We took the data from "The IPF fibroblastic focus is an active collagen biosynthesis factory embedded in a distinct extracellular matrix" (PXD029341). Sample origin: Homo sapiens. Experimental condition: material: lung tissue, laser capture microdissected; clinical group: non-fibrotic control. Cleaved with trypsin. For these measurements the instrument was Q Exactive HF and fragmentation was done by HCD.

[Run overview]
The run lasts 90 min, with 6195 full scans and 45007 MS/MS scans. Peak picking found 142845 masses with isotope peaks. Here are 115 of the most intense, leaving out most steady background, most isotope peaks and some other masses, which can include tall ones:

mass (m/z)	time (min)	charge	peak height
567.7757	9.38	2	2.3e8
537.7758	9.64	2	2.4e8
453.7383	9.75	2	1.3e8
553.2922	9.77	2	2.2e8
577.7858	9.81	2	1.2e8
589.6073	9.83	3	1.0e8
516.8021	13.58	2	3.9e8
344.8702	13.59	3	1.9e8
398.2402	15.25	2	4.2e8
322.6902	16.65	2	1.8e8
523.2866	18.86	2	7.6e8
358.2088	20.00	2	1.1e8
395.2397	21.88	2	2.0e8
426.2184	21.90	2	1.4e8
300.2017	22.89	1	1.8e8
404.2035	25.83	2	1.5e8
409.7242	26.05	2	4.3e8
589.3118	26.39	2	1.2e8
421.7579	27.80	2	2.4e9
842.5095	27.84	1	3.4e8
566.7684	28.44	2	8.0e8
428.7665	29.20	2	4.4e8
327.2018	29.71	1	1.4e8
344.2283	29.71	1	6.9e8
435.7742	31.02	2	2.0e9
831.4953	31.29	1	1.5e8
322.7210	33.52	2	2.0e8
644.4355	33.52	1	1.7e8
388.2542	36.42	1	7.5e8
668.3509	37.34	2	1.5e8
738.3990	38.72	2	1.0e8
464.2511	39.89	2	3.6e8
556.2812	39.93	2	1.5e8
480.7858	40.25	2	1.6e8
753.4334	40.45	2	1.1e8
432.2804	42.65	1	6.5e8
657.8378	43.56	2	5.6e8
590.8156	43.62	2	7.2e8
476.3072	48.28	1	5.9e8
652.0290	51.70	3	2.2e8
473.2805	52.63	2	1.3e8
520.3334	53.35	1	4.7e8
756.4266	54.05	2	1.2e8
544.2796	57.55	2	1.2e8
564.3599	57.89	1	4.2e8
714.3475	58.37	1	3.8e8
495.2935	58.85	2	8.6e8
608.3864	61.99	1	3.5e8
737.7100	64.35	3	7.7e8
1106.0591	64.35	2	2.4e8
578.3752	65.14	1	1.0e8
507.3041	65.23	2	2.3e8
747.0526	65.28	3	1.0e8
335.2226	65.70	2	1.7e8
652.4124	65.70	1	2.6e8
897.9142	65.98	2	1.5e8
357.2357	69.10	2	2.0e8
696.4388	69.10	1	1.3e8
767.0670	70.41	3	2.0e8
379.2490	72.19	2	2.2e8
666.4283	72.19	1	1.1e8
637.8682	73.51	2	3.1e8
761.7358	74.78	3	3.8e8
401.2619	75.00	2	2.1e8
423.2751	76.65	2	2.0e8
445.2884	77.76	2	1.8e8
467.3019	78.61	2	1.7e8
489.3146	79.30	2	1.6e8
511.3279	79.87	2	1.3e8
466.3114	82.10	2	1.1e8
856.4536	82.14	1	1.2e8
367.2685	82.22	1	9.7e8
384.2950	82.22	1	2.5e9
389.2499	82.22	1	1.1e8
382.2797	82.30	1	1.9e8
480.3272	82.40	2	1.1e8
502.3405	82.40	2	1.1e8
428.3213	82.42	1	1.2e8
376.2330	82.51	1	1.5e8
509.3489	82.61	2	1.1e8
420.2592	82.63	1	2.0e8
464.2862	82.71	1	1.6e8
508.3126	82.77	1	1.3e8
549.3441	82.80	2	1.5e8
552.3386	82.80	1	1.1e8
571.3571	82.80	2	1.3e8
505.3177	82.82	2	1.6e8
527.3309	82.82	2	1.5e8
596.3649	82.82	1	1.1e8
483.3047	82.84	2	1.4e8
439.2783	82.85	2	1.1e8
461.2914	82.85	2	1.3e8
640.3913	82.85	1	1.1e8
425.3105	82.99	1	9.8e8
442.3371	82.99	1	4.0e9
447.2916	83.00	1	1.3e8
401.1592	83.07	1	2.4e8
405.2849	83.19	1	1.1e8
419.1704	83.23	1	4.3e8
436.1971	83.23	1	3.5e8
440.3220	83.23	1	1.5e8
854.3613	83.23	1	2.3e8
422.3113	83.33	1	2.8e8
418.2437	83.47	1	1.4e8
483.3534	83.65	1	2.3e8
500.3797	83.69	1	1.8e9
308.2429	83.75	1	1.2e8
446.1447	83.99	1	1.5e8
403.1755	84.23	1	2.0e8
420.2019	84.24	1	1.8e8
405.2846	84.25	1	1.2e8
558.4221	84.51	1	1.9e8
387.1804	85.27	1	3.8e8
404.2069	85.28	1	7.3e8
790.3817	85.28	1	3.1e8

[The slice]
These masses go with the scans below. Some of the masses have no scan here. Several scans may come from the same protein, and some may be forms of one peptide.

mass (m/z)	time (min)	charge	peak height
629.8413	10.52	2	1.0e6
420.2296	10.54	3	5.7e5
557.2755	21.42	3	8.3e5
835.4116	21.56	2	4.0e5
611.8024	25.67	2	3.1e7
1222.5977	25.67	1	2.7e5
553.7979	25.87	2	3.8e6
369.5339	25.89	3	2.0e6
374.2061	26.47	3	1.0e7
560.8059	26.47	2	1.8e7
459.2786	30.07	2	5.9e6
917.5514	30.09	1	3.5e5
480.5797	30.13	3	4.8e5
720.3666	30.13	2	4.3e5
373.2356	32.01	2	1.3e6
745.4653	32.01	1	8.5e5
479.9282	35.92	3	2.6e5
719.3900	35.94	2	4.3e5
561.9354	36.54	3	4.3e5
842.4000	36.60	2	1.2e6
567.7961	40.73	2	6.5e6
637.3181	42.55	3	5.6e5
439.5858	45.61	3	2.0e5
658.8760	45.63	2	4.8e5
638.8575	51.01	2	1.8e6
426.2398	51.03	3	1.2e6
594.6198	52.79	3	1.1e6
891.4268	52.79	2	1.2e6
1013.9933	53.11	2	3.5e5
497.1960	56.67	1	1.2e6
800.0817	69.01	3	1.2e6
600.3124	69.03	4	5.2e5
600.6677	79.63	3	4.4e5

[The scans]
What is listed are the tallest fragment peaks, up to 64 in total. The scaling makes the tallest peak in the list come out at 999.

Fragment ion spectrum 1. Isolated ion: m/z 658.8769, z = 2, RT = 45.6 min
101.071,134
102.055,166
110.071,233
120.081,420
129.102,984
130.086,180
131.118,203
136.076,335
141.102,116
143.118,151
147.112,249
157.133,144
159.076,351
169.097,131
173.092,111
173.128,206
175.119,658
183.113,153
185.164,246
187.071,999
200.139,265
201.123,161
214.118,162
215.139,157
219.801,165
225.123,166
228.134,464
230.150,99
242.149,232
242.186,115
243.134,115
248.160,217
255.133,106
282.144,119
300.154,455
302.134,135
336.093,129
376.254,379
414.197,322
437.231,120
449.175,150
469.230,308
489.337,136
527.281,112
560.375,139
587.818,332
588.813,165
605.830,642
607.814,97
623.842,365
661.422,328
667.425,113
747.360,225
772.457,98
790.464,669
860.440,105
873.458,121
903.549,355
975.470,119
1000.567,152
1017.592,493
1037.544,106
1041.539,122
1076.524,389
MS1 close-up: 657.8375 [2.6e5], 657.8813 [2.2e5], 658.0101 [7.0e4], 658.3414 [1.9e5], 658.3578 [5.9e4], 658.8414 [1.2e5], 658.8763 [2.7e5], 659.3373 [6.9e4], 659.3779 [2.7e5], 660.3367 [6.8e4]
What each peak is: 187.071: b2 | 129.102: y1-H2O | 790.464: y7 | 1017.592: y9 | 300.154: b3 | 376.254: y3 | 903.549: y8 | 159.076: a2 | 661.422: y6 | 414.197: b4 | 147.112: y1 | 248.160: y2 | 130.086: y1-NH3 | 102.055: imm(E) | 1000.567: y9-NH3 | 560.375: y5 | 489.337: y4 | 302.134: internal ETA | 282.144: b3-H2O | 527.281: b5 | 230.150: y2-H2O | 772.457: y7-H2O
Peptide matches:
1. DALNIETAIKTK | 99%
Source protein: Annexin A2 (ANXA2, P07355) (or a close relative)

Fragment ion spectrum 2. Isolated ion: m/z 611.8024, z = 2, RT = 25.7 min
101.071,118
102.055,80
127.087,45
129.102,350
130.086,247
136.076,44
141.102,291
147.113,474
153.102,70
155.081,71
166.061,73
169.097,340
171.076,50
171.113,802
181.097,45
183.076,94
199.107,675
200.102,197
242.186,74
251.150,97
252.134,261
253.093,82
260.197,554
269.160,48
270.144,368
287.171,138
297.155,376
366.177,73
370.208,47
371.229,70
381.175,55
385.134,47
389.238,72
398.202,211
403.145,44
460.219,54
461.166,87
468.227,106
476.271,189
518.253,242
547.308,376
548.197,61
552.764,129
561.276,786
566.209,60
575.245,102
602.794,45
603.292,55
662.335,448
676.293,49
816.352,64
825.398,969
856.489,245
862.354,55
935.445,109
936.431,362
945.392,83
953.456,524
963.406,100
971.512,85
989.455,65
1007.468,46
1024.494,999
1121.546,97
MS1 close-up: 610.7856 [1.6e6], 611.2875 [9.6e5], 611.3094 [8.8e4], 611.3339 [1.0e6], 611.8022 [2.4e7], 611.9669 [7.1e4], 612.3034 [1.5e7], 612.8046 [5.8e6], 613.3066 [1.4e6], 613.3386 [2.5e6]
What each peak is: 1024.494: y9 | 825.398: y7 | 171.113: a2 | 199.107: b2 | 260.197: y2 | 953.456: y8 | 147.113: y1 | 662.335: y6 | 547.308: y5 | 297.155: internal PAQ | 270.144: b3 | 936.431: y8-NH3 | 129.102: y1-H2O | 169.097: internal PA | 141.102: internal PA-CO | 252.134: b3-H2O | 130.086: y1-NH3 | 398.202: b4 | 200.102: internal AQ | 476.271: y4 | 552.764: y10-NH3^2 | 101.071: imm(Q) | 935.445: y8-H2O | 468.227: y8-H2O^2 | 575.245: internal PAQYD | 963.406: b9 | 1121.546: y10 | 945.392: b9-H2O | 102.055: imm(E) | 242.186: y2-H2O | 389.238: y3 | 371.229: y3-H2O | 816.352: b8-H2O | 603.292: p-NH3^2 | 381.175: b4-NH3 | 460.219: internal PAQY | 676.293: b6 | 370.208: a4 | 1007.468: y9-NH3 | 602.794: p-H2O^2 | 181.097: b2-H2O | 136.076: imm(Y) | 403.145: internal DASE
Peptide matches:
1. TPAQYDASELK | 99%
Source protein: Annexin A2 (ANXA2, P07355) (or a close relative)

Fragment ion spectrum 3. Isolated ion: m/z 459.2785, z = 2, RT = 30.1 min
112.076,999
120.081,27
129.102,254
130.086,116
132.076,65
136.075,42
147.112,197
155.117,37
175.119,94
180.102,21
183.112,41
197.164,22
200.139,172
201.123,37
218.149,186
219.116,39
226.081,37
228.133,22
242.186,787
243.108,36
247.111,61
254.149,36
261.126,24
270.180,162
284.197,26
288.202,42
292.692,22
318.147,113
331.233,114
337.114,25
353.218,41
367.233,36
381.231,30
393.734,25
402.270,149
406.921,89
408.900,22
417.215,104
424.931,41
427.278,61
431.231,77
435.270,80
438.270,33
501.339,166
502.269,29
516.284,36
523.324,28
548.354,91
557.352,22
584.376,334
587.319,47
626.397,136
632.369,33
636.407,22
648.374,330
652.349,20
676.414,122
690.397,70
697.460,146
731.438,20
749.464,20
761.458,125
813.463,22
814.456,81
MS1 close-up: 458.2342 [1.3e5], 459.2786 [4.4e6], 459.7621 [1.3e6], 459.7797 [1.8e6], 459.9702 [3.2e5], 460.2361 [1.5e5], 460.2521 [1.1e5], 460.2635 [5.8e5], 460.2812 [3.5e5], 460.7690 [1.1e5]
What each peak is: 242.186: a2 | 584.376: y6-CH4SO | 648.374: y6 | 129.102: a1 | 147.112: y1 | 218.149: y2 | 200.139: y2-H2O | 501.339: y5 | 270.180: b2 | 402.270: y4 | 697.460: y7-CH4SO | 761.458: y7 | 130.086: y1-NH3 | 331.233: y3 | 318.147: internal M(ox)VA | 417.215: b3 | 431.231: internal LM(ox)VA | 247.111: internal M(ox)V | 427.278: p-CH4SO^2 | 587.319: b5 | 353.218: b3-CH4SO | 219.116: internal M(ox)V-CO | 201.123: y2-NH3 | 516.284: b4 | 381.231: y7^2 | 523.324: b5-CH4SO | 284.197: internal VAL | 261.126: internal LM(ox) | 636.407: b6-CH4SO
Peptide matches:
1. K(fo)LM(ox)VALAK | 90%
Source protein: Annexin A2 (ANXA2, P07355) (or a close relative)

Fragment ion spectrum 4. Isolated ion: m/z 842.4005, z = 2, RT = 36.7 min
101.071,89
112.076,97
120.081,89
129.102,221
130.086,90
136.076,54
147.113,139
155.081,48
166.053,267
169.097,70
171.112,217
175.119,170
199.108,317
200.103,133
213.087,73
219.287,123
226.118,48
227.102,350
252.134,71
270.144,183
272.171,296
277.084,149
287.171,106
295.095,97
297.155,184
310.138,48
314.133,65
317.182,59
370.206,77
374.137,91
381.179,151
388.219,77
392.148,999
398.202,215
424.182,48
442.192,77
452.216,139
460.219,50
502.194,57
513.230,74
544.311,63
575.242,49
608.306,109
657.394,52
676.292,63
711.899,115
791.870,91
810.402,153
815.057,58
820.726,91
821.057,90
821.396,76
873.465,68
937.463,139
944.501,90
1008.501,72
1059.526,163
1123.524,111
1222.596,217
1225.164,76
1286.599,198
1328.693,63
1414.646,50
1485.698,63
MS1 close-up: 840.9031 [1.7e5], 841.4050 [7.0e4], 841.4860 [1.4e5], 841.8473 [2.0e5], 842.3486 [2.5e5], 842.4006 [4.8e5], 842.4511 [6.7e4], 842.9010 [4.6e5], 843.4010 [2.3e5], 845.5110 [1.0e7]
Compared with scan 2, this peptide measures about 461.20 Da heavier. Recurring here: scan 2's b2, b3, b4, b6 and y1. Moved by the same mass: scan 2's y4 to 937.463 (y8 here), y5 to 1008.501 (y9 here), y6 to 1123.524 (y10 here), y7 to 1286.599 (y11 here), y8 to 1414.646 (y12 here).
What each peak is: 199.108: b2 | 129.102: y1-H2O | 171.112: a2 | 1222.596: y11-CH4SO | 398.202: b4 | 1286.599: y11 | 297.155: internal PAQ | 270.144: b3 | 1059.526: y10-CH4SO | 810.402: p-CH4SO^2 | 381.179: y3 | 147.113: y1 | 452.216: y4 | 937.463: y8 | 1123.524: y10 | 608.306: y5 | 791.870: y14^2 | 130.086: y1-NH3 | 944.501: y9-CH4SO | 101.071: imm(Q) | 370.206: a4 | 388.219: y4-CH4SO | 1008.501: y9 | 252.134: b3-H2O | 873.465: y8-CH4SO | 676.292: b6 | 544.311: y5-CH4SO | 1485.698: y13 | 317.182: y3-CH4SO | 136.076: imm(Y) | 657.394: y6-CH4SO | 1414.646: y12 | 460.219: internal PAQY | 575.242: internal PAQYD
Peptide matches:
1. TPAQYDASELK(fo)ASM(ox)K | 90%
Source protein: Annexin A2 (ANXA2, P07355) (or a close relative)

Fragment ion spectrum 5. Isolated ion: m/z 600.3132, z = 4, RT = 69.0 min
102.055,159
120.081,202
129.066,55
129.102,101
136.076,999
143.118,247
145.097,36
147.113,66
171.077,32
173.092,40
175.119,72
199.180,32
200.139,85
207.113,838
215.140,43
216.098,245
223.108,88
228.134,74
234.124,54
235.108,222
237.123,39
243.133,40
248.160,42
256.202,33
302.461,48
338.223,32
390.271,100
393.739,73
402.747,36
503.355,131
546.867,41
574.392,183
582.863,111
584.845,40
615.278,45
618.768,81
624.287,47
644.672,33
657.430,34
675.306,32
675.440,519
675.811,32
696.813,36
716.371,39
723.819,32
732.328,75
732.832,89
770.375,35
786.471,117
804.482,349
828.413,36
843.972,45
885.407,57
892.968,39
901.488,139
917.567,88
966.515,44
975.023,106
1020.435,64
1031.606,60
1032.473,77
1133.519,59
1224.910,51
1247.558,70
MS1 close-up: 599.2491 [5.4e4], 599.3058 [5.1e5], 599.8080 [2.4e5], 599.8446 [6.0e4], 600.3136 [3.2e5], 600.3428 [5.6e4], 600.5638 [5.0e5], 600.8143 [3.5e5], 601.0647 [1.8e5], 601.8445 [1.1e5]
What each peak is: 136.076: imm(Y) | 207.113: a2 | 675.440: y6 | 804.482: y7 | 216.098: internal TN | 235.108: b2 | 120.081: imm(F) | 574.392: y5 | 102.055: imm(E) | 901.488: y16^2 | 503.355: y4 | 786.471: y7-H2O | 975.023: y17^2 | 129.102: y1-H2O | 390.271: y3 | 732.832: b13-H2O^2 M+1 | 917.567: y8 | 200.139: internal LN-CO | 618.768: b11-H2O^2 | 732.328: b13-H2O^2 | 228.134: internal LN | 393.739: y7-H2O^2 | 147.113: y1 | 1031.606: y9 | 843.972: y15^2 | 966.515: y17-NH3^2 | 215.140: internal IE-CO | 248.160: y2 | 243.133: internal IE | 173.092: internal TA | 892.968: y16-NH3^2 | 145.097: internal TA-CO | 402.747: y7^2 | 657.430: y6-H2O | 256.202: internal IK(me) | 675.306: b12-H2O^2 | 675.811: b12-H2O^2 M+1 | 338.223: y6^2
Peptide matches:
1. AYTNFDAERDALNIETAIK(me)TK | 90%
Source protein: Annexin A2 (ANXA2, P07355) (or a close relative)

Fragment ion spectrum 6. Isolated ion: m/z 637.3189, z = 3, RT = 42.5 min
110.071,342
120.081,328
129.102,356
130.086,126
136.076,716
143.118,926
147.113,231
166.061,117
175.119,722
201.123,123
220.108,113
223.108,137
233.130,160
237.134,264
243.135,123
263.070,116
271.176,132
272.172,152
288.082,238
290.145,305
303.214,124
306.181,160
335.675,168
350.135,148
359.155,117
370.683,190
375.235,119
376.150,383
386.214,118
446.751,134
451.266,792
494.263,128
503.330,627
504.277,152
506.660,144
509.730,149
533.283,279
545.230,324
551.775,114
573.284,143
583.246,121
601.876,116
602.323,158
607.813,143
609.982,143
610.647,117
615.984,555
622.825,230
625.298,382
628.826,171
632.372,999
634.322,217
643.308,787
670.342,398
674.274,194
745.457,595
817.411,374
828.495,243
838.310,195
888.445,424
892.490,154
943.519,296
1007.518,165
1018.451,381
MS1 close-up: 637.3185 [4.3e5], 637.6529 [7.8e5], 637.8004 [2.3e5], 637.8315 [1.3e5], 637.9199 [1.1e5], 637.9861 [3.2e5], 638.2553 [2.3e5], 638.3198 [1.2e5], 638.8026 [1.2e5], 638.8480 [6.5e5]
What each peak is: 632.372: y5 | 643.308: b5 | 136.076: imm(Y) | 503.330: y4 | 745.457: y6 | 615.984: p-CH4SO^3 | 376.150: internal PYD | 625.298: b5-H2O | 1018.451: b8 | 129.102: y1-H2O | 943.519: y8-CH4SO | 828.495: y7-CH4SO | 147.113: y1 | 634.322: y10^2 | 370.683: b6^2 | 1007.518: y8 | 306.181: b2 | 602.323: y10-CH4SO^2 | 892.490: y7 | 509.730: b8^2 | 446.751: y7^2 | 130.086: y1-NH3 | 303.214: y2 | 583.246: b9^2
Peptide matches:
1. YK(me)SYSPYDM(ox)LESIRK | 85%
Source protein: Annexin A2 (ANXA2, P07355) (or a close relative)

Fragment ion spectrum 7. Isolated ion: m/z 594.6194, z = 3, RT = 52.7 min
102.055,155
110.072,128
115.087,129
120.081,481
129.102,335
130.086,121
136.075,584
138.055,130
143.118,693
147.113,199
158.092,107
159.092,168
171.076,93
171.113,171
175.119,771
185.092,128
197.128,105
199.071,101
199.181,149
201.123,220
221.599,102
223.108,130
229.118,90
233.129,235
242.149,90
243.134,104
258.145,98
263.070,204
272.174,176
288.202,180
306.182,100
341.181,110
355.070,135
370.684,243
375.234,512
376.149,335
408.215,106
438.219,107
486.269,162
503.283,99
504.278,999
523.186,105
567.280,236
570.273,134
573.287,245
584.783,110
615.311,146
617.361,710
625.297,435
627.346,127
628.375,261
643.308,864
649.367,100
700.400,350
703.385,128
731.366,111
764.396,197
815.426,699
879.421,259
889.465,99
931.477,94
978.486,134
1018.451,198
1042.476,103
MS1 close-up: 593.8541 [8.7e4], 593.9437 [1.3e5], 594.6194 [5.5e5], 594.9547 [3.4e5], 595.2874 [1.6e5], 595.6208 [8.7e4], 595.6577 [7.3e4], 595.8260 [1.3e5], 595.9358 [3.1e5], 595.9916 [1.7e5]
Against scan 6, this peptide measures about 128.10 Da lighter. Recurring here: that scan's b2, b5, b6^2 and b8. Moved by the same mass: scan 6's y2 to 175.119 (y1 here), y4 to 375.234 (y3 here), y5 to 504.278 (y4 here), y6 to 617.361 (y5 here), y7 to 764.396 (y6 here).
What each peak is: 504.278: y4 | 643.308: b5 | 175.119: y1 | 617.361: y5 | 815.426: y7-CH4SO | 136.075: imm(Y) | 375.234: y3 | 625.297: b5-H2O | 700.400: y6-CH4SO | 376.149: internal PYD | 879.421: y7 | 573.287: p-CH4SO^3 | 370.684: b6^2 | 201.123: internal SI | 263.070: internal DM(ox) | 1018.451: b8 | 764.396: y6 | 288.202: y2 | 486.269: y4-H2O | 102.055: imm(E) | 615.311: a5 | 978.486: y8-CH4SO | 570.273: y9^2 | 185.092: internal SP | 158.092: y1-NH3 | 523.186: internal PYDM(ox) | 243.134: internal LE | 306.182: b2
Peptide matches:
1. YK(me)SYSPYDM(ox)LESIR | 85%
Source protein: Annexin A2 (ANXA2, P07355) (or a close relative)

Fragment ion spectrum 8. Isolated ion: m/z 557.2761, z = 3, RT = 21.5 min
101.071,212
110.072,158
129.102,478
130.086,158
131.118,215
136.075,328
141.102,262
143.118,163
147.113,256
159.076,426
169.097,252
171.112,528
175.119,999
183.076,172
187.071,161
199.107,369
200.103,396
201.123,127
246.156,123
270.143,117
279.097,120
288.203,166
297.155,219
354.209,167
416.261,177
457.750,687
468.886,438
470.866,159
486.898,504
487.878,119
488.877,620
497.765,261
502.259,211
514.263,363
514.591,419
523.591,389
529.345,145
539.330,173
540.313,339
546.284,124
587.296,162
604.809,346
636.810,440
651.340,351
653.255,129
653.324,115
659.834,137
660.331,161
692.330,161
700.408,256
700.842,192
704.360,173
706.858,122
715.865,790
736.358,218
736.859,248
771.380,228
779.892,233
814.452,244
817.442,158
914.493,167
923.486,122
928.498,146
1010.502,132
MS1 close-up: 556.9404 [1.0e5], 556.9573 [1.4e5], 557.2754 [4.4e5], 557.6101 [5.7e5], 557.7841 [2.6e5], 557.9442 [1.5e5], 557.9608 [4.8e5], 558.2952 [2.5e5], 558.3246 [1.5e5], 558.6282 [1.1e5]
Against scan 4, this peptide measures about 13.98 Da lighter. Shared peaks include scan 4's b2, b3 and y1. Shifted by that mass: that scan's y8 to 923.486.
What each peak is: 171.112: a2 | 129.102: y1-H2O | 636.810: y11^2 | 523.591: y14^3 | 199.107: b2 | 604.809: y11-CH4SO^2 | 136.075: imm(Y) | 497.765: y9^2 | 147.113: y1 | 736.859: y13^2 M+1 | 297.155: internal PAQ | 736.358: y13^2 | 101.071: imm(Q) | 700.842: y12^2 | 704.360: y13-CH4SO^2 | 354.209: y6^2 | 692.330: y12-NH3^2 | 130.086: y1-NH3 | 923.486: y8 | 270.143: b3
Peptide matches:
1. TPAQYDASELK(me)ASM(ox)K | 80%
2. TPAQYDASE(me)LKASM(ox)K | 5%
These differ only in where the modification sits.
Source protein: Annexin A2 (ANXA2, P07355) (or a close relative)

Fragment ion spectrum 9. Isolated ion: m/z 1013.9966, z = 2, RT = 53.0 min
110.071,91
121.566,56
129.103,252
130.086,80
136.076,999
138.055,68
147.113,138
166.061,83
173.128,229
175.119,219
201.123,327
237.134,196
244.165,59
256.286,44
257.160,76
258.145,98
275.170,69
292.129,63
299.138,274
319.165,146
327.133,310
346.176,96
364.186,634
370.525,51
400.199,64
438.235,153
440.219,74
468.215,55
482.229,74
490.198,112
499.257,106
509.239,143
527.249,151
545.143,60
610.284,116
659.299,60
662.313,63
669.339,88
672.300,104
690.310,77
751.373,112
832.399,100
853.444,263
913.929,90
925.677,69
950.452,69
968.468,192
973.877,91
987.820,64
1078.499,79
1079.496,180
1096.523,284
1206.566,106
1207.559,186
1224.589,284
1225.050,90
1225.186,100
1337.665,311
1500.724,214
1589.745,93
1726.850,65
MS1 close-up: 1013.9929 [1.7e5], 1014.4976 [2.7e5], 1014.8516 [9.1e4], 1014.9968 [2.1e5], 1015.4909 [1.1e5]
What each peak is: 136.076: imm(Y) | 364.186: b3 | 201.123: b2 | 1337.665: y11 | 327.133: internal YY | 1224.589: y10 | 1096.523: y9 | 299.138: internal YY-CO | 853.444: y7 | 129.103: y1-H2O | 173.128: a2 | 1500.724: y12 | 968.468: y8 | 1207.559: y10-NH3 | 1079.496: y9-NH3 | 438.235: y3 | 527.249: b4 | 509.239: b4-H2O | 147.113: y1 | 610.284: y5 | 490.198: internal YYY | 1206.566: y10-H2O | 499.257: a4 | 672.300: b5-H2O | 832.399: y13^2 | 258.145: y2-NH3 | 346.176: b3-H2O | 1589.745: b13 | 913.929: y14^2 | 669.339: y11^2 | 130.086: y1-NH3 | 690.310: b5 | 257.160: y2-H2O | 440.219: internal LYY | 950.452: y8-H2O | 275.170: y2 | 292.129: internal YQ | 662.313: a5 | 244.165: internal TK(me)
Peptide matches:
1. SLYYYIQQDTK(me)GDYQK | 85%
Source protein: Annexin A2 (ANXA2, P07355) (or a close relative)

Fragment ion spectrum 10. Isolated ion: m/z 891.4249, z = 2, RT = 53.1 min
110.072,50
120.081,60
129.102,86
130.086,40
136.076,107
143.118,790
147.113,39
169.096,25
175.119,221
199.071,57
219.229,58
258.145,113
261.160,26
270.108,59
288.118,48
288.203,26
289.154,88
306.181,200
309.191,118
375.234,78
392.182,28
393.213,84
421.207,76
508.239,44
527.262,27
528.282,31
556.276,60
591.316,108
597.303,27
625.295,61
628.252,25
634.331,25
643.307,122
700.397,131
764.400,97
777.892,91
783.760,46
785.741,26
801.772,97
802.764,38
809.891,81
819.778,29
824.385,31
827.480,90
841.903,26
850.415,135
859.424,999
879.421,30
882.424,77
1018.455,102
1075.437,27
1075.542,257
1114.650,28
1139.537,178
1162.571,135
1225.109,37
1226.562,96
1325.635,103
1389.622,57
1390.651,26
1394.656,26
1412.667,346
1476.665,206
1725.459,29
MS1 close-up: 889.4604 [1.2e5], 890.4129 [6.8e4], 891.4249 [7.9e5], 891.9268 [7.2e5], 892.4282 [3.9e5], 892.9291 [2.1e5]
Same neutral mass as scan 7, at another charge and at about the same time. Recurring here: that scan's b2, b5, b8, y1, y2, y3, y6 and y7.
What each peak is: 859.424: p-CH4SO^2 | 1412.667: y12-CH4SO | 1075.542: y9-CH4SO | 175.119: y1 | 1476.665: y12 | 306.181: b2 | 1139.537: y9 | 1162.571: y10-CH4SO | 700.397: y6-CH4SO | 643.307: b5 | 136.076: imm(Y) | 1325.635: y11-CH4SO | 1018.455: b8 | 764.400: y6 | 1226.562: y10 | 777.892: y13-CH4SO^2 | 289.154: b2-NH3 | 393.213: b3 | 809.891: y13^2 | 375.234: y3 | 882.424: p-H2O^2 | 625.295: b5-H2O | 556.276: b4 | 1389.622: y11 | 528.282: a4 | 879.421: y7 | 288.203: y2
Peptide matches:
1. YK(me)SYSPYDM(ox)LESIR | 90%
Source protein: Annexin A2 (ANXA2, P07355) (or a close relative)

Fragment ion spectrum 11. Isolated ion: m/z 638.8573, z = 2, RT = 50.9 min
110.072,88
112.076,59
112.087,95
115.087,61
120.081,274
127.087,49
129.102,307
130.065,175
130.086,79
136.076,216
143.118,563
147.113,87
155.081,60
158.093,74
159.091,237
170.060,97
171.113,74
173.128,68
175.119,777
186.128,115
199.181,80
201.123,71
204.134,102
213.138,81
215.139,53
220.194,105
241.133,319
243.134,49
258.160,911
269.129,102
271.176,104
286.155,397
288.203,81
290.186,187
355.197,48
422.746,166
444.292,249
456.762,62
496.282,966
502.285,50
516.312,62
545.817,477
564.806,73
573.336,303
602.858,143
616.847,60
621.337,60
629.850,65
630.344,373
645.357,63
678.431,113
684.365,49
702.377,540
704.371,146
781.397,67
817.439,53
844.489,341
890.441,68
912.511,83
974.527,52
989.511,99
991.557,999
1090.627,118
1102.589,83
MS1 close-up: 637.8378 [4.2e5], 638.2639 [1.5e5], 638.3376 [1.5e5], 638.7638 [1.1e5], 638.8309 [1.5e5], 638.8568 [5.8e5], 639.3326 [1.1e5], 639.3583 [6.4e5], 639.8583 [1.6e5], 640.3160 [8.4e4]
What each peak is: 991.557: y8 | 496.282: y8^2 | 258.160: a2 | 175.119: y1 | 702.377: y6 | 545.817: y9^2 | 286.155: b2 | 630.344: p-NH3^2 | 844.489: y7 | 573.336: y5 | 120.081: imm(F) | 444.292: y4 | 159.091: imm(W) | 290.186: internal FK(me) | 422.746: y7^2 | 704.371: b5 | 1090.627: y9 | 271.176: y2-NH3 | 989.511: b8 | 112.087: imm(R-NH3) | 1102.589: b9 | 288.203: y2 | 158.093: y1-NH3 | 890.441: b7 | 629.850: p-H2O^2 | 974.527: y8-NH3 | 684.365: y6-H2O
Peptide matches:
1. WVFK(me)EEGVLR | 90%
Source protein: Dolichyl-diphosphooligosaccharide--protein glycosyltransferase 48 kDa subunit (DDOST, P39656)

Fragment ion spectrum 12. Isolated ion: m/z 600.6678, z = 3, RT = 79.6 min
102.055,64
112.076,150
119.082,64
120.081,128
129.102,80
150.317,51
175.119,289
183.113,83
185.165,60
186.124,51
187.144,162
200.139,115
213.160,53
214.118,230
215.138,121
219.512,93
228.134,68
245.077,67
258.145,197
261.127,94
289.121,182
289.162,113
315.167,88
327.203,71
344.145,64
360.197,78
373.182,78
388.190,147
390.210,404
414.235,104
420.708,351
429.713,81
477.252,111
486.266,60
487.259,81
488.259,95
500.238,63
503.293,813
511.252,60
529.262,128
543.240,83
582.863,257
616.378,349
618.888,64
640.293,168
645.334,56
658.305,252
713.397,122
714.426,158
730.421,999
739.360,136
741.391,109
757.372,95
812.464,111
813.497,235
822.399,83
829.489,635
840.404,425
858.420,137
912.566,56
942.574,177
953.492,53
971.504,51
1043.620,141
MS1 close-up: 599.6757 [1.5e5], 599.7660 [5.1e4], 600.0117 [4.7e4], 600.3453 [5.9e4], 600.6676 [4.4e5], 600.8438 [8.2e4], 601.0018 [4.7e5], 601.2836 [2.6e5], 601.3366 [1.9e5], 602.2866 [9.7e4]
What each peak is: 730.421: y6 | 503.293: y4 | 829.489: y7 | 840.404: b8-H2O | 390.210: y3 | 420.708: b8-H2O^2 | 616.378: y5 | 175.119: y1 | 658.305: b6 | 214.118: internal K(fo)G | 258.145: b2 | 942.574: y8 | 640.293: b6-H2O | 187.144: internal TI-CO | 1043.620: y9 | 858.420: b8 | 739.360: b7-H2O | 529.262: b5 | 713.397: y6-NH3 | 215.138: internal TI | 200.139: internal NI-CO | 289.162: y2 | 812.464: y7-NH3 | 477.252: b9-H2O^2 | 414.235: b4 | 757.372: b7 | 315.167: b3 | 429.713: b8^2 | 373.182: y3-NH3 | 327.203: internal IVN | 228.134: internal NI | 245.077: internal DE | 344.145: internal VDE | 102.055: imm(E) | 185.165: internal IV-CO | 511.252: b5-H2O | 486.266: y4-NH3 | 213.160: internal IV | 953.492: b9-H2O | 971.504: b9 | 186.124: internal K(fo)G-CO
Peptide matches:
1. TK(fo)GVDEVTIVNILTNR | 45%
2. (fo)-TKGVDEVTIVNILTNR | 35%
3. T(fo)KGVDEVTIVNILTNR | 5%
These differ only in where the modification sits.
Source protein: Annexin A2 (ANXA2, P07355)

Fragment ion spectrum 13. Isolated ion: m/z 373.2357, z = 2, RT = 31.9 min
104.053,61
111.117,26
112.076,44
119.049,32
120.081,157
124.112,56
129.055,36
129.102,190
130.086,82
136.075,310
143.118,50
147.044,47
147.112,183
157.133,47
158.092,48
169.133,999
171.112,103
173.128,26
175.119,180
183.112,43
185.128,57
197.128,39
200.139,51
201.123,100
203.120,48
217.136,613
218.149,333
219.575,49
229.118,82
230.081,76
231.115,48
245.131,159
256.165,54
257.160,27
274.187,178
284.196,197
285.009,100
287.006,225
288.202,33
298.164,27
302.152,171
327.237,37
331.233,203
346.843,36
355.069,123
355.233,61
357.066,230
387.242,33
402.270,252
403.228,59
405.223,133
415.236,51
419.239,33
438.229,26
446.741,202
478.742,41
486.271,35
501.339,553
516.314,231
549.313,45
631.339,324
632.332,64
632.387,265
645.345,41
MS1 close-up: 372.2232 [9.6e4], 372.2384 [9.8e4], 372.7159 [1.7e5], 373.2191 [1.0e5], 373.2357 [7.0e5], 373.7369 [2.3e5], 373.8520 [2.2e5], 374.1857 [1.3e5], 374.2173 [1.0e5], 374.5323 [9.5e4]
Compared with scan 3, this peptide measures about 172.09 Da lighter. The peaks in common include scan 3's y1, y2, y3, y4 and y5. Moved by the same mass: that scan's b3 to 245.131 (b2 here), b5 to 415.236 (b4 here).
What each peak is: 217.136: a2 | 501.339: y5 | 218.149: y2 | 402.270: y4 | 331.233: y3 | 284.196: internal VAL | 129.102: y1-H2O | 147.112: y1 | 302.152: internal MVA | 245.131: b2 | 201.123: y2-NH3 | 130.086: y1-NH3 | 355.233: internal VALA | 104.053: imm(M) | 256.165: internal ALA | 415.236: b4 | 200.139: y2-H2O | 387.242: a4
Peptide matches:
1. LMVALAK | 99%
Source protein: Annexin A2 (ANXA2, P07355) (or a close relative)

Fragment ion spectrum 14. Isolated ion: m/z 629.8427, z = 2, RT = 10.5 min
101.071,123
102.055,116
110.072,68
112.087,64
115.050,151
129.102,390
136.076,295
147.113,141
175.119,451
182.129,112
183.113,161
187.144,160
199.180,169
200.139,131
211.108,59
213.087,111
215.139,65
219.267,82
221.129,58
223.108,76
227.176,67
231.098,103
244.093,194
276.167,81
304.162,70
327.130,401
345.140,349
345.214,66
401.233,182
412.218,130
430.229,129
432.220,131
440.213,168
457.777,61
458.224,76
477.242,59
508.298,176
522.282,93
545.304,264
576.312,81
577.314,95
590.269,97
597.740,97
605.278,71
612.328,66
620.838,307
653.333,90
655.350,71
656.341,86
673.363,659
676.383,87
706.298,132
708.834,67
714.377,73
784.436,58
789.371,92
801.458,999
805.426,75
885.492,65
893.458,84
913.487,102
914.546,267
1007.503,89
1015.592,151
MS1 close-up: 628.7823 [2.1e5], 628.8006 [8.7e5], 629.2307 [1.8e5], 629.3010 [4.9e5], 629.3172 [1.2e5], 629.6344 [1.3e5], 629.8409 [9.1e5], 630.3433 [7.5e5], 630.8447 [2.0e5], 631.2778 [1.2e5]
What each peak is: 801.458: y6 | 673.363: y5 | 175.119: y1 | 327.130: b4-H2O | 345.140: b4 | 620.838: p-H2O^2 | 914.546: y7 | 545.304: y4 | 244.093: b3 | 401.233: y6^2 | 508.298: y8^2 | 440.213: b5-H2O | 187.144: internal TI-CO | 115.050: b2 | 1015.592: y8 | 432.220: y3 | 430.229: a5 | 101.071: imm(Q) | 102.055: imm(E) | 213.087: internal ET-H2O | 231.098: internal ET | 656.341: y5-NH3 | 458.224: b5 | 714.377: b7 | 655.350: y5-H2O | 304.162: y2 | 215.139: internal TI | 112.087: imm(R-NH3) | 457.777: y7^2 | 784.436: y6-NH3
Peptide matches:
1. GGETIKQLQER | 99%
Source protein: Far upstream element-binding protein 1 (FUBP1, Q96AE4) (or a close relative)

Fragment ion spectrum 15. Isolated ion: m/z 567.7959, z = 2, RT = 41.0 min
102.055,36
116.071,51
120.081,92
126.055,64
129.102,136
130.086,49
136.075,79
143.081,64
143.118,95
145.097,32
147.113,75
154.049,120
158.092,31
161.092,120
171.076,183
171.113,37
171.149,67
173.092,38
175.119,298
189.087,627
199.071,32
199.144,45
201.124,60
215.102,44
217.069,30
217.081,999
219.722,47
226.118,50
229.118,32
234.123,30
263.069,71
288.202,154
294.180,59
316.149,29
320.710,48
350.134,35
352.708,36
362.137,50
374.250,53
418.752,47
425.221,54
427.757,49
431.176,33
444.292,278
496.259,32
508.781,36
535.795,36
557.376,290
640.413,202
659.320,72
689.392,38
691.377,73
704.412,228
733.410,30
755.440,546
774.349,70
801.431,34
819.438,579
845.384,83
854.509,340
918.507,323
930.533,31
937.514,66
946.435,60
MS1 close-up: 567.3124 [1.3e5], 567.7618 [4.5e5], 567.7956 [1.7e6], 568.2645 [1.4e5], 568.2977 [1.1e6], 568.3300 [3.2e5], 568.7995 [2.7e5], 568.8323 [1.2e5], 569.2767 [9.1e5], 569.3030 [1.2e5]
What each peak is: 217.081: b2 | 189.087: a2 | 819.438: y6 | 755.440: y6-CH4SO | 854.509: y7-CH4SO | 918.507: y7 | 175.119: y1 | 557.376: y4 | 444.292: y3 | 704.412: y5 | 640.413: y5-CH4SO | 288.202: y2 | 263.069: internal DM(ox) | 201.124: internal EV-CO | 362.137: internal VDM(ox) | 320.710: y5-CH4SO^2 | 215.102: internal VD | 352.708: y5^2 | 102.055: imm(E) | 535.795: p-CH4SO^2 | 801.431: y6-H2O | 431.176: b4 | 229.118: internal EV | 199.071: b2-H2O | 158.092: y1-NH3 | 316.149: b3
Peptide matches:
1. SEVDM(ox)LK(fo)IR | 90%
Source protein: Annexin A2 (ANXA2, P07355) (or a close relative)

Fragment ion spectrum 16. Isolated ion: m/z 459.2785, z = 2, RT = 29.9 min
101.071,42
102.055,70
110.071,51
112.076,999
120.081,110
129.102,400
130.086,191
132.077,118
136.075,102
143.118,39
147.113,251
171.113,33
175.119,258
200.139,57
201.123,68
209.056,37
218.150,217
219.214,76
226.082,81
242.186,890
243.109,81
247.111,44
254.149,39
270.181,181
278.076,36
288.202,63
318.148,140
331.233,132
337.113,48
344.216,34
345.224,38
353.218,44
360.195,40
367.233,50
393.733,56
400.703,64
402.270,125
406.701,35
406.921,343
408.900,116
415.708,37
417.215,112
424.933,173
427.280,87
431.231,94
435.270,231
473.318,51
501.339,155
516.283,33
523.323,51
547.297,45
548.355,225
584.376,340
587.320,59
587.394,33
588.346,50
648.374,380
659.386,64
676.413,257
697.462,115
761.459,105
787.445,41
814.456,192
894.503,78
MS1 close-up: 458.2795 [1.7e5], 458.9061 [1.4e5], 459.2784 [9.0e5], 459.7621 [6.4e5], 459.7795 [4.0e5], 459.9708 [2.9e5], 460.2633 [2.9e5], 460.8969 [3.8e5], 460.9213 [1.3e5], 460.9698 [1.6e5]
The same precursor as scan 3 and at about the same time. Recurring here: scan 3's b5, y1, y2, y3, y4, y5, y6 and y7.
What each peak is: 242.186: a2 | 129.102: a1 | 648.374: y6 | 584.376: y6-CH4SO | 147.113: y1 | 218.150: y2 | 130.086: y1-NH3 | 270.181: b2 | 501.339: y5 | 318.148: internal M(ox)VA | 331.233: y3 | 402.270: y4 | 697.462: y7-CH4SO | 417.215: b3 | 761.459: y7 | 431.231: internal LM(ox)VA | 427.280: p-CH4SO^2 | 201.123: y2-NH3 | 587.320: b5 | 200.139: y2-H2O | 523.323: b5-CH4SO | 353.218: b3-CH4SO | 360.195: internal LM(ox)V | 516.283: b4
Peptide matches:
1. K(fo)LM(ox)VALAK | 90%
Source protein: Annexin A2 (ANXA2, P07355) (or a close relative)

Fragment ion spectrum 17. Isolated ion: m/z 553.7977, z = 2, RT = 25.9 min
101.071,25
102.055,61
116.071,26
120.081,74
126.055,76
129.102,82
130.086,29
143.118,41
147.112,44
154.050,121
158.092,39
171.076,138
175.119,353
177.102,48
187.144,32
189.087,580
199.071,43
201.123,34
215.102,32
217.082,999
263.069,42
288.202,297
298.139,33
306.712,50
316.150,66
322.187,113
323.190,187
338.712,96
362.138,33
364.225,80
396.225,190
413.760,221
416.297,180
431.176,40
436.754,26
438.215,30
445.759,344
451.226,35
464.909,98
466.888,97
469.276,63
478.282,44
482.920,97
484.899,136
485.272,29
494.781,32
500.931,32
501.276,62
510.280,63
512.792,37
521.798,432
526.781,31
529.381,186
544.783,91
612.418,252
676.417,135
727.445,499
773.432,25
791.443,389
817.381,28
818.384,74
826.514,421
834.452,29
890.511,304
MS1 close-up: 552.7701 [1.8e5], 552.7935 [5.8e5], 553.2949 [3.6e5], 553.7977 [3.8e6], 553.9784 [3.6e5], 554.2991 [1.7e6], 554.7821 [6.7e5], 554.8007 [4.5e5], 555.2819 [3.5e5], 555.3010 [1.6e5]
Against scan 15, the neutral mass is about 28.00 Da lighter. The peaks in common include scan 15's b2, b3, b4, y1 and y2. Shifted by that mass, divided by the ion's charge: scan 15's y3 to 416.297, y4 to 529.381, y5 to 676.417, y5^2 to 338.712, y6 to 791.443.
What each peak is: 217.082: b2 | 189.087: a2 | 727.445: y6-CH4SO | 521.798: p-CH4SO^2 | 826.514: y7-CH4SO | 791.443: y6 | 175.119: y1 | 445.759: y7^2 | 890.511: y7 | 288.202: y2 | 612.418: y5-CH4SO | 413.760: y7-CH4SO^2 | 396.225: y6^2 | 529.381: y4 | 416.297: y3 | 676.417: y5 | 338.712: y5^2 | 364.225: y6-CH4SO^2 | 316.150: b3 | 510.280: y8^2 | 501.276: y8-H2O^2 | 102.055: imm(E) | 306.712: y5-CH4SO^2 | 478.282: y8-CH4SO^2 | 199.071: b2-H2O | 263.069: internal DM(ox) | 431.176: b4 | 158.092: y1-NH3 | 362.138: internal VDM(ox) | 298.139: b3-H2O | 215.102: internal VD | 436.754: y7-H2O^2 | 773.432: y6-H2O
Peptide matches:
1. SEVDM(ox)LKIR | 99%
Source protein: Annexin A2 (ANXA2, P07355) (or a close relative)

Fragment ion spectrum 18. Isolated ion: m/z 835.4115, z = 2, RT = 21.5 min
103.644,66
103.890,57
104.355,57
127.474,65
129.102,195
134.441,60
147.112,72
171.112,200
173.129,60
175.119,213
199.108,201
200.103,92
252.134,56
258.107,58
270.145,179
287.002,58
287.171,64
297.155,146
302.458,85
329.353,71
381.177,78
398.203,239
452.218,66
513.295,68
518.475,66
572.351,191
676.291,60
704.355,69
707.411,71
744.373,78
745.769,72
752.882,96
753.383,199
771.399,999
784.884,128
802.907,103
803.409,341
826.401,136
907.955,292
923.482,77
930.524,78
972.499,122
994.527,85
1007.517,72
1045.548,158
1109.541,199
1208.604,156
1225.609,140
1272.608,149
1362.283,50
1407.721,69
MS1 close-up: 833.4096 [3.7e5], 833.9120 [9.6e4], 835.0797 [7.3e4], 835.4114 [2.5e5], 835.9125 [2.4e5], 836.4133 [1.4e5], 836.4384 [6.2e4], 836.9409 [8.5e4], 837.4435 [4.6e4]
Relative to scan 4, this peptide measures about 13.98 Da lighter. The peaks in common include that scan's b2, b3, b4, b6, y1, y3 and y4. Shifted by that mass, divided by the ion's charge: that scan's y8 to 923.482, y9 to 994.527, y10 to 1109.541, y11 to 1272.608, y14^2 to 784.884.
What each peak is: 803.409: p-CH4SO^2 | 398.203: b4 | 199.108: b2 | 171.112: a2 | 1109.541: y10 | 129.102: y1-H2O | 270.145: b3 | 1045.548: y10-CH4SO | 1272.608: y11 | 297.155: internal PAQ | 826.401: p-H2O^2 | 784.884: y14^2 | 752.882: y14-CH4SO^2 | 994.527: y9 | 930.524: y9-CH4SO | 381.177: y3 | 923.482: y8 | 147.112: y1 | 707.411: y6 | 452.218: y4 | 676.291: b6 | 252.134: b3-H2O
Peptide matches:
1. TPAQYDASELK(me)ASM(ox)K | 85%
Source protein: Annexin A2 (ANXA2, P07355) (or a close relative)

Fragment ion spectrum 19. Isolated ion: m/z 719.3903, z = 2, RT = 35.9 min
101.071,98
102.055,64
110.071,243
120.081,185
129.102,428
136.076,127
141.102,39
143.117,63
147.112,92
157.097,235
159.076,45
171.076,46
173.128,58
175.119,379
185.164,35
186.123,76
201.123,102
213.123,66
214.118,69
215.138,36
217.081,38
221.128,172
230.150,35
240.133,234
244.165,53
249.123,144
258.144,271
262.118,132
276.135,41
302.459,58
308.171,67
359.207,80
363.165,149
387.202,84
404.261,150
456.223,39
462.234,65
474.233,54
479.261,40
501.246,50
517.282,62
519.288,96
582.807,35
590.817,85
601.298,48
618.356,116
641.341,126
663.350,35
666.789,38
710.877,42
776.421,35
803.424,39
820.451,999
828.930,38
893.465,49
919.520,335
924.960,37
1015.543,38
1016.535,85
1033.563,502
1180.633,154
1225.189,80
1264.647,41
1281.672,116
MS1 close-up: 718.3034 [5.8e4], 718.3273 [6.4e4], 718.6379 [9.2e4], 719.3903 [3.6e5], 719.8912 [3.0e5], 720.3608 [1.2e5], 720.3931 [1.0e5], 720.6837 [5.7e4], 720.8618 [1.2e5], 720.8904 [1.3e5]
What each peak is: 820.451: y7 | 1033.563: y9 | 129.102: a2 | 175.119: y1 | 919.520: y8 | 258.144: b3 | 157.097: b2 | 240.133: b3-H2O | 120.081: imm(F) | 221.128: internal TF-CO | 1180.633: y10 | 404.261: y3 | 363.165: internal TFN | 249.123: internal TF | 262.118: internal FN | 641.341: y11^2 | 618.356: y5 | 1281.672: y11 | 201.123: internal VT | 519.288: y4 | 590.817: y10^2 | 1016.535: y9-NH3 | 387.202: b4-H2O | 186.123: internal NV-CO | 214.118: internal NV | 462.234: internal VTFN | 517.282: y9^2 | 173.128: internal VT-CO | 501.246: b5-H2O | 601.298: b6-NH3 | 710.877: p-NH3^2 | 1264.647: y11-NH3 | 803.424: y7-NH3 | 217.081: internal DT | 1015.543: y9-H2O | 230.150: a3
Peptide matches:
1. GVTFNVTTVDTKR | 99%
Source protein: Chloride intracellular channel protein 1 (CLIC1, O00299)

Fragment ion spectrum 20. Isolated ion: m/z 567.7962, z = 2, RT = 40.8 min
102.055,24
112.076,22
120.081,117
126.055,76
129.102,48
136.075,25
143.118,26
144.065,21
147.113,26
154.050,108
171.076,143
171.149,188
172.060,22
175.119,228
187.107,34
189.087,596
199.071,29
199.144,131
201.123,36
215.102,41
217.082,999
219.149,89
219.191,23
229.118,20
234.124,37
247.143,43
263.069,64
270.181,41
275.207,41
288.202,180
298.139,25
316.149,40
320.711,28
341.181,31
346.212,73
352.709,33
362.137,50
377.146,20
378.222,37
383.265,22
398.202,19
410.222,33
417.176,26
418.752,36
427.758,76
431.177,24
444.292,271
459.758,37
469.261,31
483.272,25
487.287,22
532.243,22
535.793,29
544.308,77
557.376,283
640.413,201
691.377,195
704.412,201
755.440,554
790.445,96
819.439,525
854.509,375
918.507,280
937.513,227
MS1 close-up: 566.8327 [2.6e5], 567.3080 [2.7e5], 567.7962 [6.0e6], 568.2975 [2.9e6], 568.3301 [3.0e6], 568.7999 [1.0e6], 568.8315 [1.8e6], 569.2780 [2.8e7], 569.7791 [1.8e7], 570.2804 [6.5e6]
Same precursor as scan 15 and at about the same time. Recurring here: scan 15's y1, y2, y3, y4, y5, y5^2, y6 and y7.
What each peak is: 217.082: b2 | 189.087: a2 | 755.440: y6-CH4SO | 819.439: y6 | 854.509: y7-CH4SO | 557.376: y4 | 918.507: y7 | 444.292: y3 | 175.119: y1 | 704.412: y5 | 640.413: y5-CH4SO | 288.202: y2 | 427.758: y7-CH4SO^2 | 263.069: internal DM(ox) | 362.137: internal VDM(ox) | 215.102: internal VD | 270.181: internal LK(fo) | 316.149: b3 | 378.222: y6-CH4SO^2 | 459.758: y7^2 | 201.123: internal EV-CO | 187.107: internal VD-CO | 410.222: y6^2 | 352.709: y5^2 | 199.071: b2-H2O | 535.793: p-CH4SO^2 | 320.711: y5-CH4SO^2 | 298.139: b3-H2O | 431.177: b4 | 102.055: imm(E) | 532.243: internal DM(ox)LK(fo) | 383.265: internal LK(fo)I | 229.118: internal EV
Peptide matches:
1. SEVDM(ox)LK(fo)IR | 90%
Source protein: Annexin A2 (ANXA2, P07355) (or a close relative)

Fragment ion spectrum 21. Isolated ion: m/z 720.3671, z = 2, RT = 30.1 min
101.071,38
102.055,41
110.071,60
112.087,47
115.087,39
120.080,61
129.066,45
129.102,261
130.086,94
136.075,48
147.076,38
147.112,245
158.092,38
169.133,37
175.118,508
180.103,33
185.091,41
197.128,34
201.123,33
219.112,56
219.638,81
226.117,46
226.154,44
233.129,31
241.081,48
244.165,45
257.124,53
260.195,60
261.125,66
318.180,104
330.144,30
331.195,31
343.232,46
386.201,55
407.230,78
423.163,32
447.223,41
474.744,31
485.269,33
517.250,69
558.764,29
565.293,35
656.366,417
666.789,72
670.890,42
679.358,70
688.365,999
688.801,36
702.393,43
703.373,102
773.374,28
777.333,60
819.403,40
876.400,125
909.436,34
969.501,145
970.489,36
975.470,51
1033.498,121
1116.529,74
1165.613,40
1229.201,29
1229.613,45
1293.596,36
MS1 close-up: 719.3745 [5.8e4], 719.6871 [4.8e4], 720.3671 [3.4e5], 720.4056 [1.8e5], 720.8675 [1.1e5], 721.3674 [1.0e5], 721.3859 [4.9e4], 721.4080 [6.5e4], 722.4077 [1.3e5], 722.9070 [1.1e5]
What each peak is: 688.365: p-CH4SO^2 | 129.102: y1-H2O | 147.112: y1 | 969.501: b9-CH4SO | 1033.498: b9 | 130.086: y1-NH3 | 407.230: y3 | 1116.529: b10-CH4SO | 517.250: b9^2 | 261.125: b2 | 260.195: y2 | 112.087: imm(R-NH3) | 343.232: y3-CH4SO | 1229.613: b11-CH4SO | 102.055: imm(E) | 447.223: b4 | 819.403: b7 | 1293.596: b11 | 197.128: b2-CH4SO | 233.129: a2
Peptide matches:
1. IM(ox)VSRSEVDM(ox)LK | 99%
Source protein: Annexin A2 (ANXA2, P07355) (or a close relative)

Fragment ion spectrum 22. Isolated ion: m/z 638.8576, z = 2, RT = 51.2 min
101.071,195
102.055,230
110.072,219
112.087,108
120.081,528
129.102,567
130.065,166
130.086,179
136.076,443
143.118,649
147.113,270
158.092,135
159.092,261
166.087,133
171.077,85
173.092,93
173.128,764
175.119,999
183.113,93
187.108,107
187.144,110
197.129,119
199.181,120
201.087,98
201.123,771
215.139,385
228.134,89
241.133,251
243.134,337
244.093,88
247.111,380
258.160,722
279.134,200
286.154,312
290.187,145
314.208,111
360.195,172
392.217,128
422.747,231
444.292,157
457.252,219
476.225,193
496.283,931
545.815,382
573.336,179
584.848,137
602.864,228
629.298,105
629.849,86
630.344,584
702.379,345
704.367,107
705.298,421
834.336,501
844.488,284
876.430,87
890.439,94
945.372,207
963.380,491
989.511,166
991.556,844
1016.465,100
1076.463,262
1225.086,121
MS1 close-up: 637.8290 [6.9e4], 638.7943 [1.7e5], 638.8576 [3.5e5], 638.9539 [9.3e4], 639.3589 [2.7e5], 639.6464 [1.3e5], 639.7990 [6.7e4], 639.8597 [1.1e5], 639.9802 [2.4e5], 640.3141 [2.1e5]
The same precursor as scan 11 and at about the same time. Shared peaks include scan 11's y4, y5, y6, y7, y7^2, y8, y8^2 and y9^2.
What each peak is: 175.119: y1 | 496.283: y8^2 | 991.556: y8 | 258.160: a2 | 630.344: p-NH3^2 | 120.081: imm(F) | 545.815: y9^2 | 702.379: y6 | 286.154: b2 | 844.488: y7 | 159.092: imm(W) | 422.747: y7^2 | 102.055: imm(E) | 573.336: y5 | 989.511: b8 | 444.292: y4 | 290.187: internal FK(me) | 158.092: y1-NH3 | 112.087: imm(R-NH3) | 890.439: b7 | 629.849: p-H2O^2
Peptide matches:
1. WVFK(me)EEGVLR | 90%
Source protein: Dolichyl-diphosphooligosaccharide--protein glycosyltransferase 48 kDa subunit (DDOST, P39656)

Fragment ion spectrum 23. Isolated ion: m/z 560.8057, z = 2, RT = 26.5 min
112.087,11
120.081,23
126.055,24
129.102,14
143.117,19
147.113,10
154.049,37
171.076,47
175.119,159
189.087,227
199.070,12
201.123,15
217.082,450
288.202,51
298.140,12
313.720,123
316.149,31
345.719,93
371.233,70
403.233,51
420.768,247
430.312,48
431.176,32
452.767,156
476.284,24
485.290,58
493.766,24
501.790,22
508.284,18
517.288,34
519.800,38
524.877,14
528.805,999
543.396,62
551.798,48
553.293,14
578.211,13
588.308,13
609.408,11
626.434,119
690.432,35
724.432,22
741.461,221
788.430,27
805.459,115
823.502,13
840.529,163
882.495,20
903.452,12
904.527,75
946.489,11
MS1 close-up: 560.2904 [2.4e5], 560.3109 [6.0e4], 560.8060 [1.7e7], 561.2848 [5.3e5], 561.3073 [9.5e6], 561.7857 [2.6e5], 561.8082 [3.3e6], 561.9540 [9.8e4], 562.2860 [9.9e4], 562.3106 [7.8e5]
Relative to scan 17, this peptide measures about 14.02 Da heavier. The peaks in common include that scan's b2, b3, b4, y1 and y2. Shifted by that mass, divided by the ion's charge: that scan's y3 to 430.312, y4 to 543.396, y5 to 690.432, y5^2 to 345.719, y6 to 805.459.
What each peak is: 528.805: p-CH4SO^2 | 217.082: b2 | 420.768: y7-CH4SO^2 | 189.087: a2 | 741.461: y6-CH4SO | 840.529: y7-CH4SO | 175.119: y1 | 452.767: y7^2 | 313.720: y5-CH4SO^2 | 626.434: y5-CH4SO | 805.459: y6 | 345.719: y5^2 | 904.527: y7 | 371.233: y6-CH4SO^2 | 543.396: y4 | 485.290: y8-CH4SO^2 | 288.202: y2 | 403.233: y6^2 | 551.798: p-H2O^2 | 430.312: y3 | 690.432: y5 | 517.288: y8^2 | 431.176: b4 | 316.149: b3 | 788.430: y6-NH3 | 882.495: b8-CH4SO | 508.284: y8-H2O^2 | 578.211: b5 | 298.140: b3-H2O | 199.070: b2-H2O | 946.489: b8 | 112.087: imm(R-NH3)
Peptide matches:
1. SEVDM(ox)LK(me)IR | 90%
Source protein: Annexin A2 (ANXA2, P07355) (or a close relative)

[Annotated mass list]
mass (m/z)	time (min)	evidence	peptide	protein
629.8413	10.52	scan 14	GGETIKQLQER	FUBP1 (or a close relative)
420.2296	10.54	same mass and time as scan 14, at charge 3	GGETIKQLQER	FUBP1 (or a close relative)
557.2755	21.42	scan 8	TPAQYDASELK(me)ASM(ox)K (site uncertain)	ANXA2 (or a close relative)
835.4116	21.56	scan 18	TPAQYDASELK(me)ASM(ox)K	ANXA2 (or a close relative)
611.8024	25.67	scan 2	TPAQYDASELK	ANXA2 (or a close relative)
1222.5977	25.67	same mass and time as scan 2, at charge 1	TPAQYDASELK	ANXA2 (or a close relative)
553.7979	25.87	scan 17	SEVDM(ox)LKIR	ANXA2 (or a close relative)
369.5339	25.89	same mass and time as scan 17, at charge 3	SEVDM(ox)LKIR	ANXA2 (or a close relative)
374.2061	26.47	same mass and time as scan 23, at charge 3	SEVDM(ox)LK(me)IR	ANXA2 (or a close relative)
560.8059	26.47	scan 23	SEVDM(ox)LK(me)IR	ANXA2 (or a close relative)
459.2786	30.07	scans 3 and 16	K(fo)LM(ox)VALAK	ANXA2 (or a close relative)
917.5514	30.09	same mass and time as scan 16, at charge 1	K(fo)LM(ox)VALAK	ANXA2 (or a close relative)
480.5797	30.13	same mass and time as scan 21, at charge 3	IM(ox)VSRSEVDM(ox)LK	ANXA2 (or a close relative)
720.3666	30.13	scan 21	IM(ox)VSRSEVDM(ox)LK	ANXA2 (or a close relative)
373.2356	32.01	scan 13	LMVALAK	ANXA2 (or a close relative)
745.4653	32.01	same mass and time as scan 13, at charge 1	LMVALAK	ANXA2 (or a close relative)
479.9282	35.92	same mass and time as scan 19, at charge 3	GVTFNVTTVDTKR	CLIC1
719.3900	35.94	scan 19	GVTFNVTTVDTKR	CLIC1
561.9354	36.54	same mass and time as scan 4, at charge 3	TPAQYDASELK(fo)ASM(ox)K	ANXA2 (or a close relative)
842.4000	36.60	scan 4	TPAQYDASELK(fo)ASM(ox)K	ANXA2 (or a close relative)
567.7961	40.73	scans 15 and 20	SEVDM(ox)LK(fo)IR	ANXA2 (or a close relative)
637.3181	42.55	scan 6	YK(me)SYSPYDM(ox)LESIRK	ANXA2 (or a close relative)
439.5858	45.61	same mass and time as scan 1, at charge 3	DALNIETAIKTK	ANXA2 (or a close relative)
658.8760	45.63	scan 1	DALNIETAIKTK	ANXA2 (or a close relative)
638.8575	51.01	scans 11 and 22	WVFK(me)EEGVLR	DDOST
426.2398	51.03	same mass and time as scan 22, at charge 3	WVFK(me)EEGVLR	DDOST
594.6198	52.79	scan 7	YK(me)SYSPYDM(ox)LESIR	ANXA2 (or a close relative)
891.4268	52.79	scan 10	YK(me)SYSPYDM(ox)LESIR	ANXA2 (or a close relative)
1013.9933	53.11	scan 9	SLYYYIQQDTK(me)GDYQK	ANXA2 (or a close relative)
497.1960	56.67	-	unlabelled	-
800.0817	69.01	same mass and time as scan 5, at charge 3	AYTNFDAERDALNIETAIK(me)TK	ANXA2 (or a close relative)
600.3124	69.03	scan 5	AYTNFDAERDALNIETAIK(me)TK	ANXA2 (or a close relative)
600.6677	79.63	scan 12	TK(fo)GVDEVTIVNILTNR (site uncertain)	ANXA2

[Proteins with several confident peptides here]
- Scans 1, 2, 3, 4, 5, 6, 7, 8, 9, 10, 12, 13, 15, 16, 17, 18, 20, 21 and 23: 12 peptides of Annexin A2 (ANXA2, P07355). These scans cover residues 29-63, 105-119, 169-176, 232-246, 291-304 and 314-329 of its 339 residues. 11 of the peptides could also come from a close relative.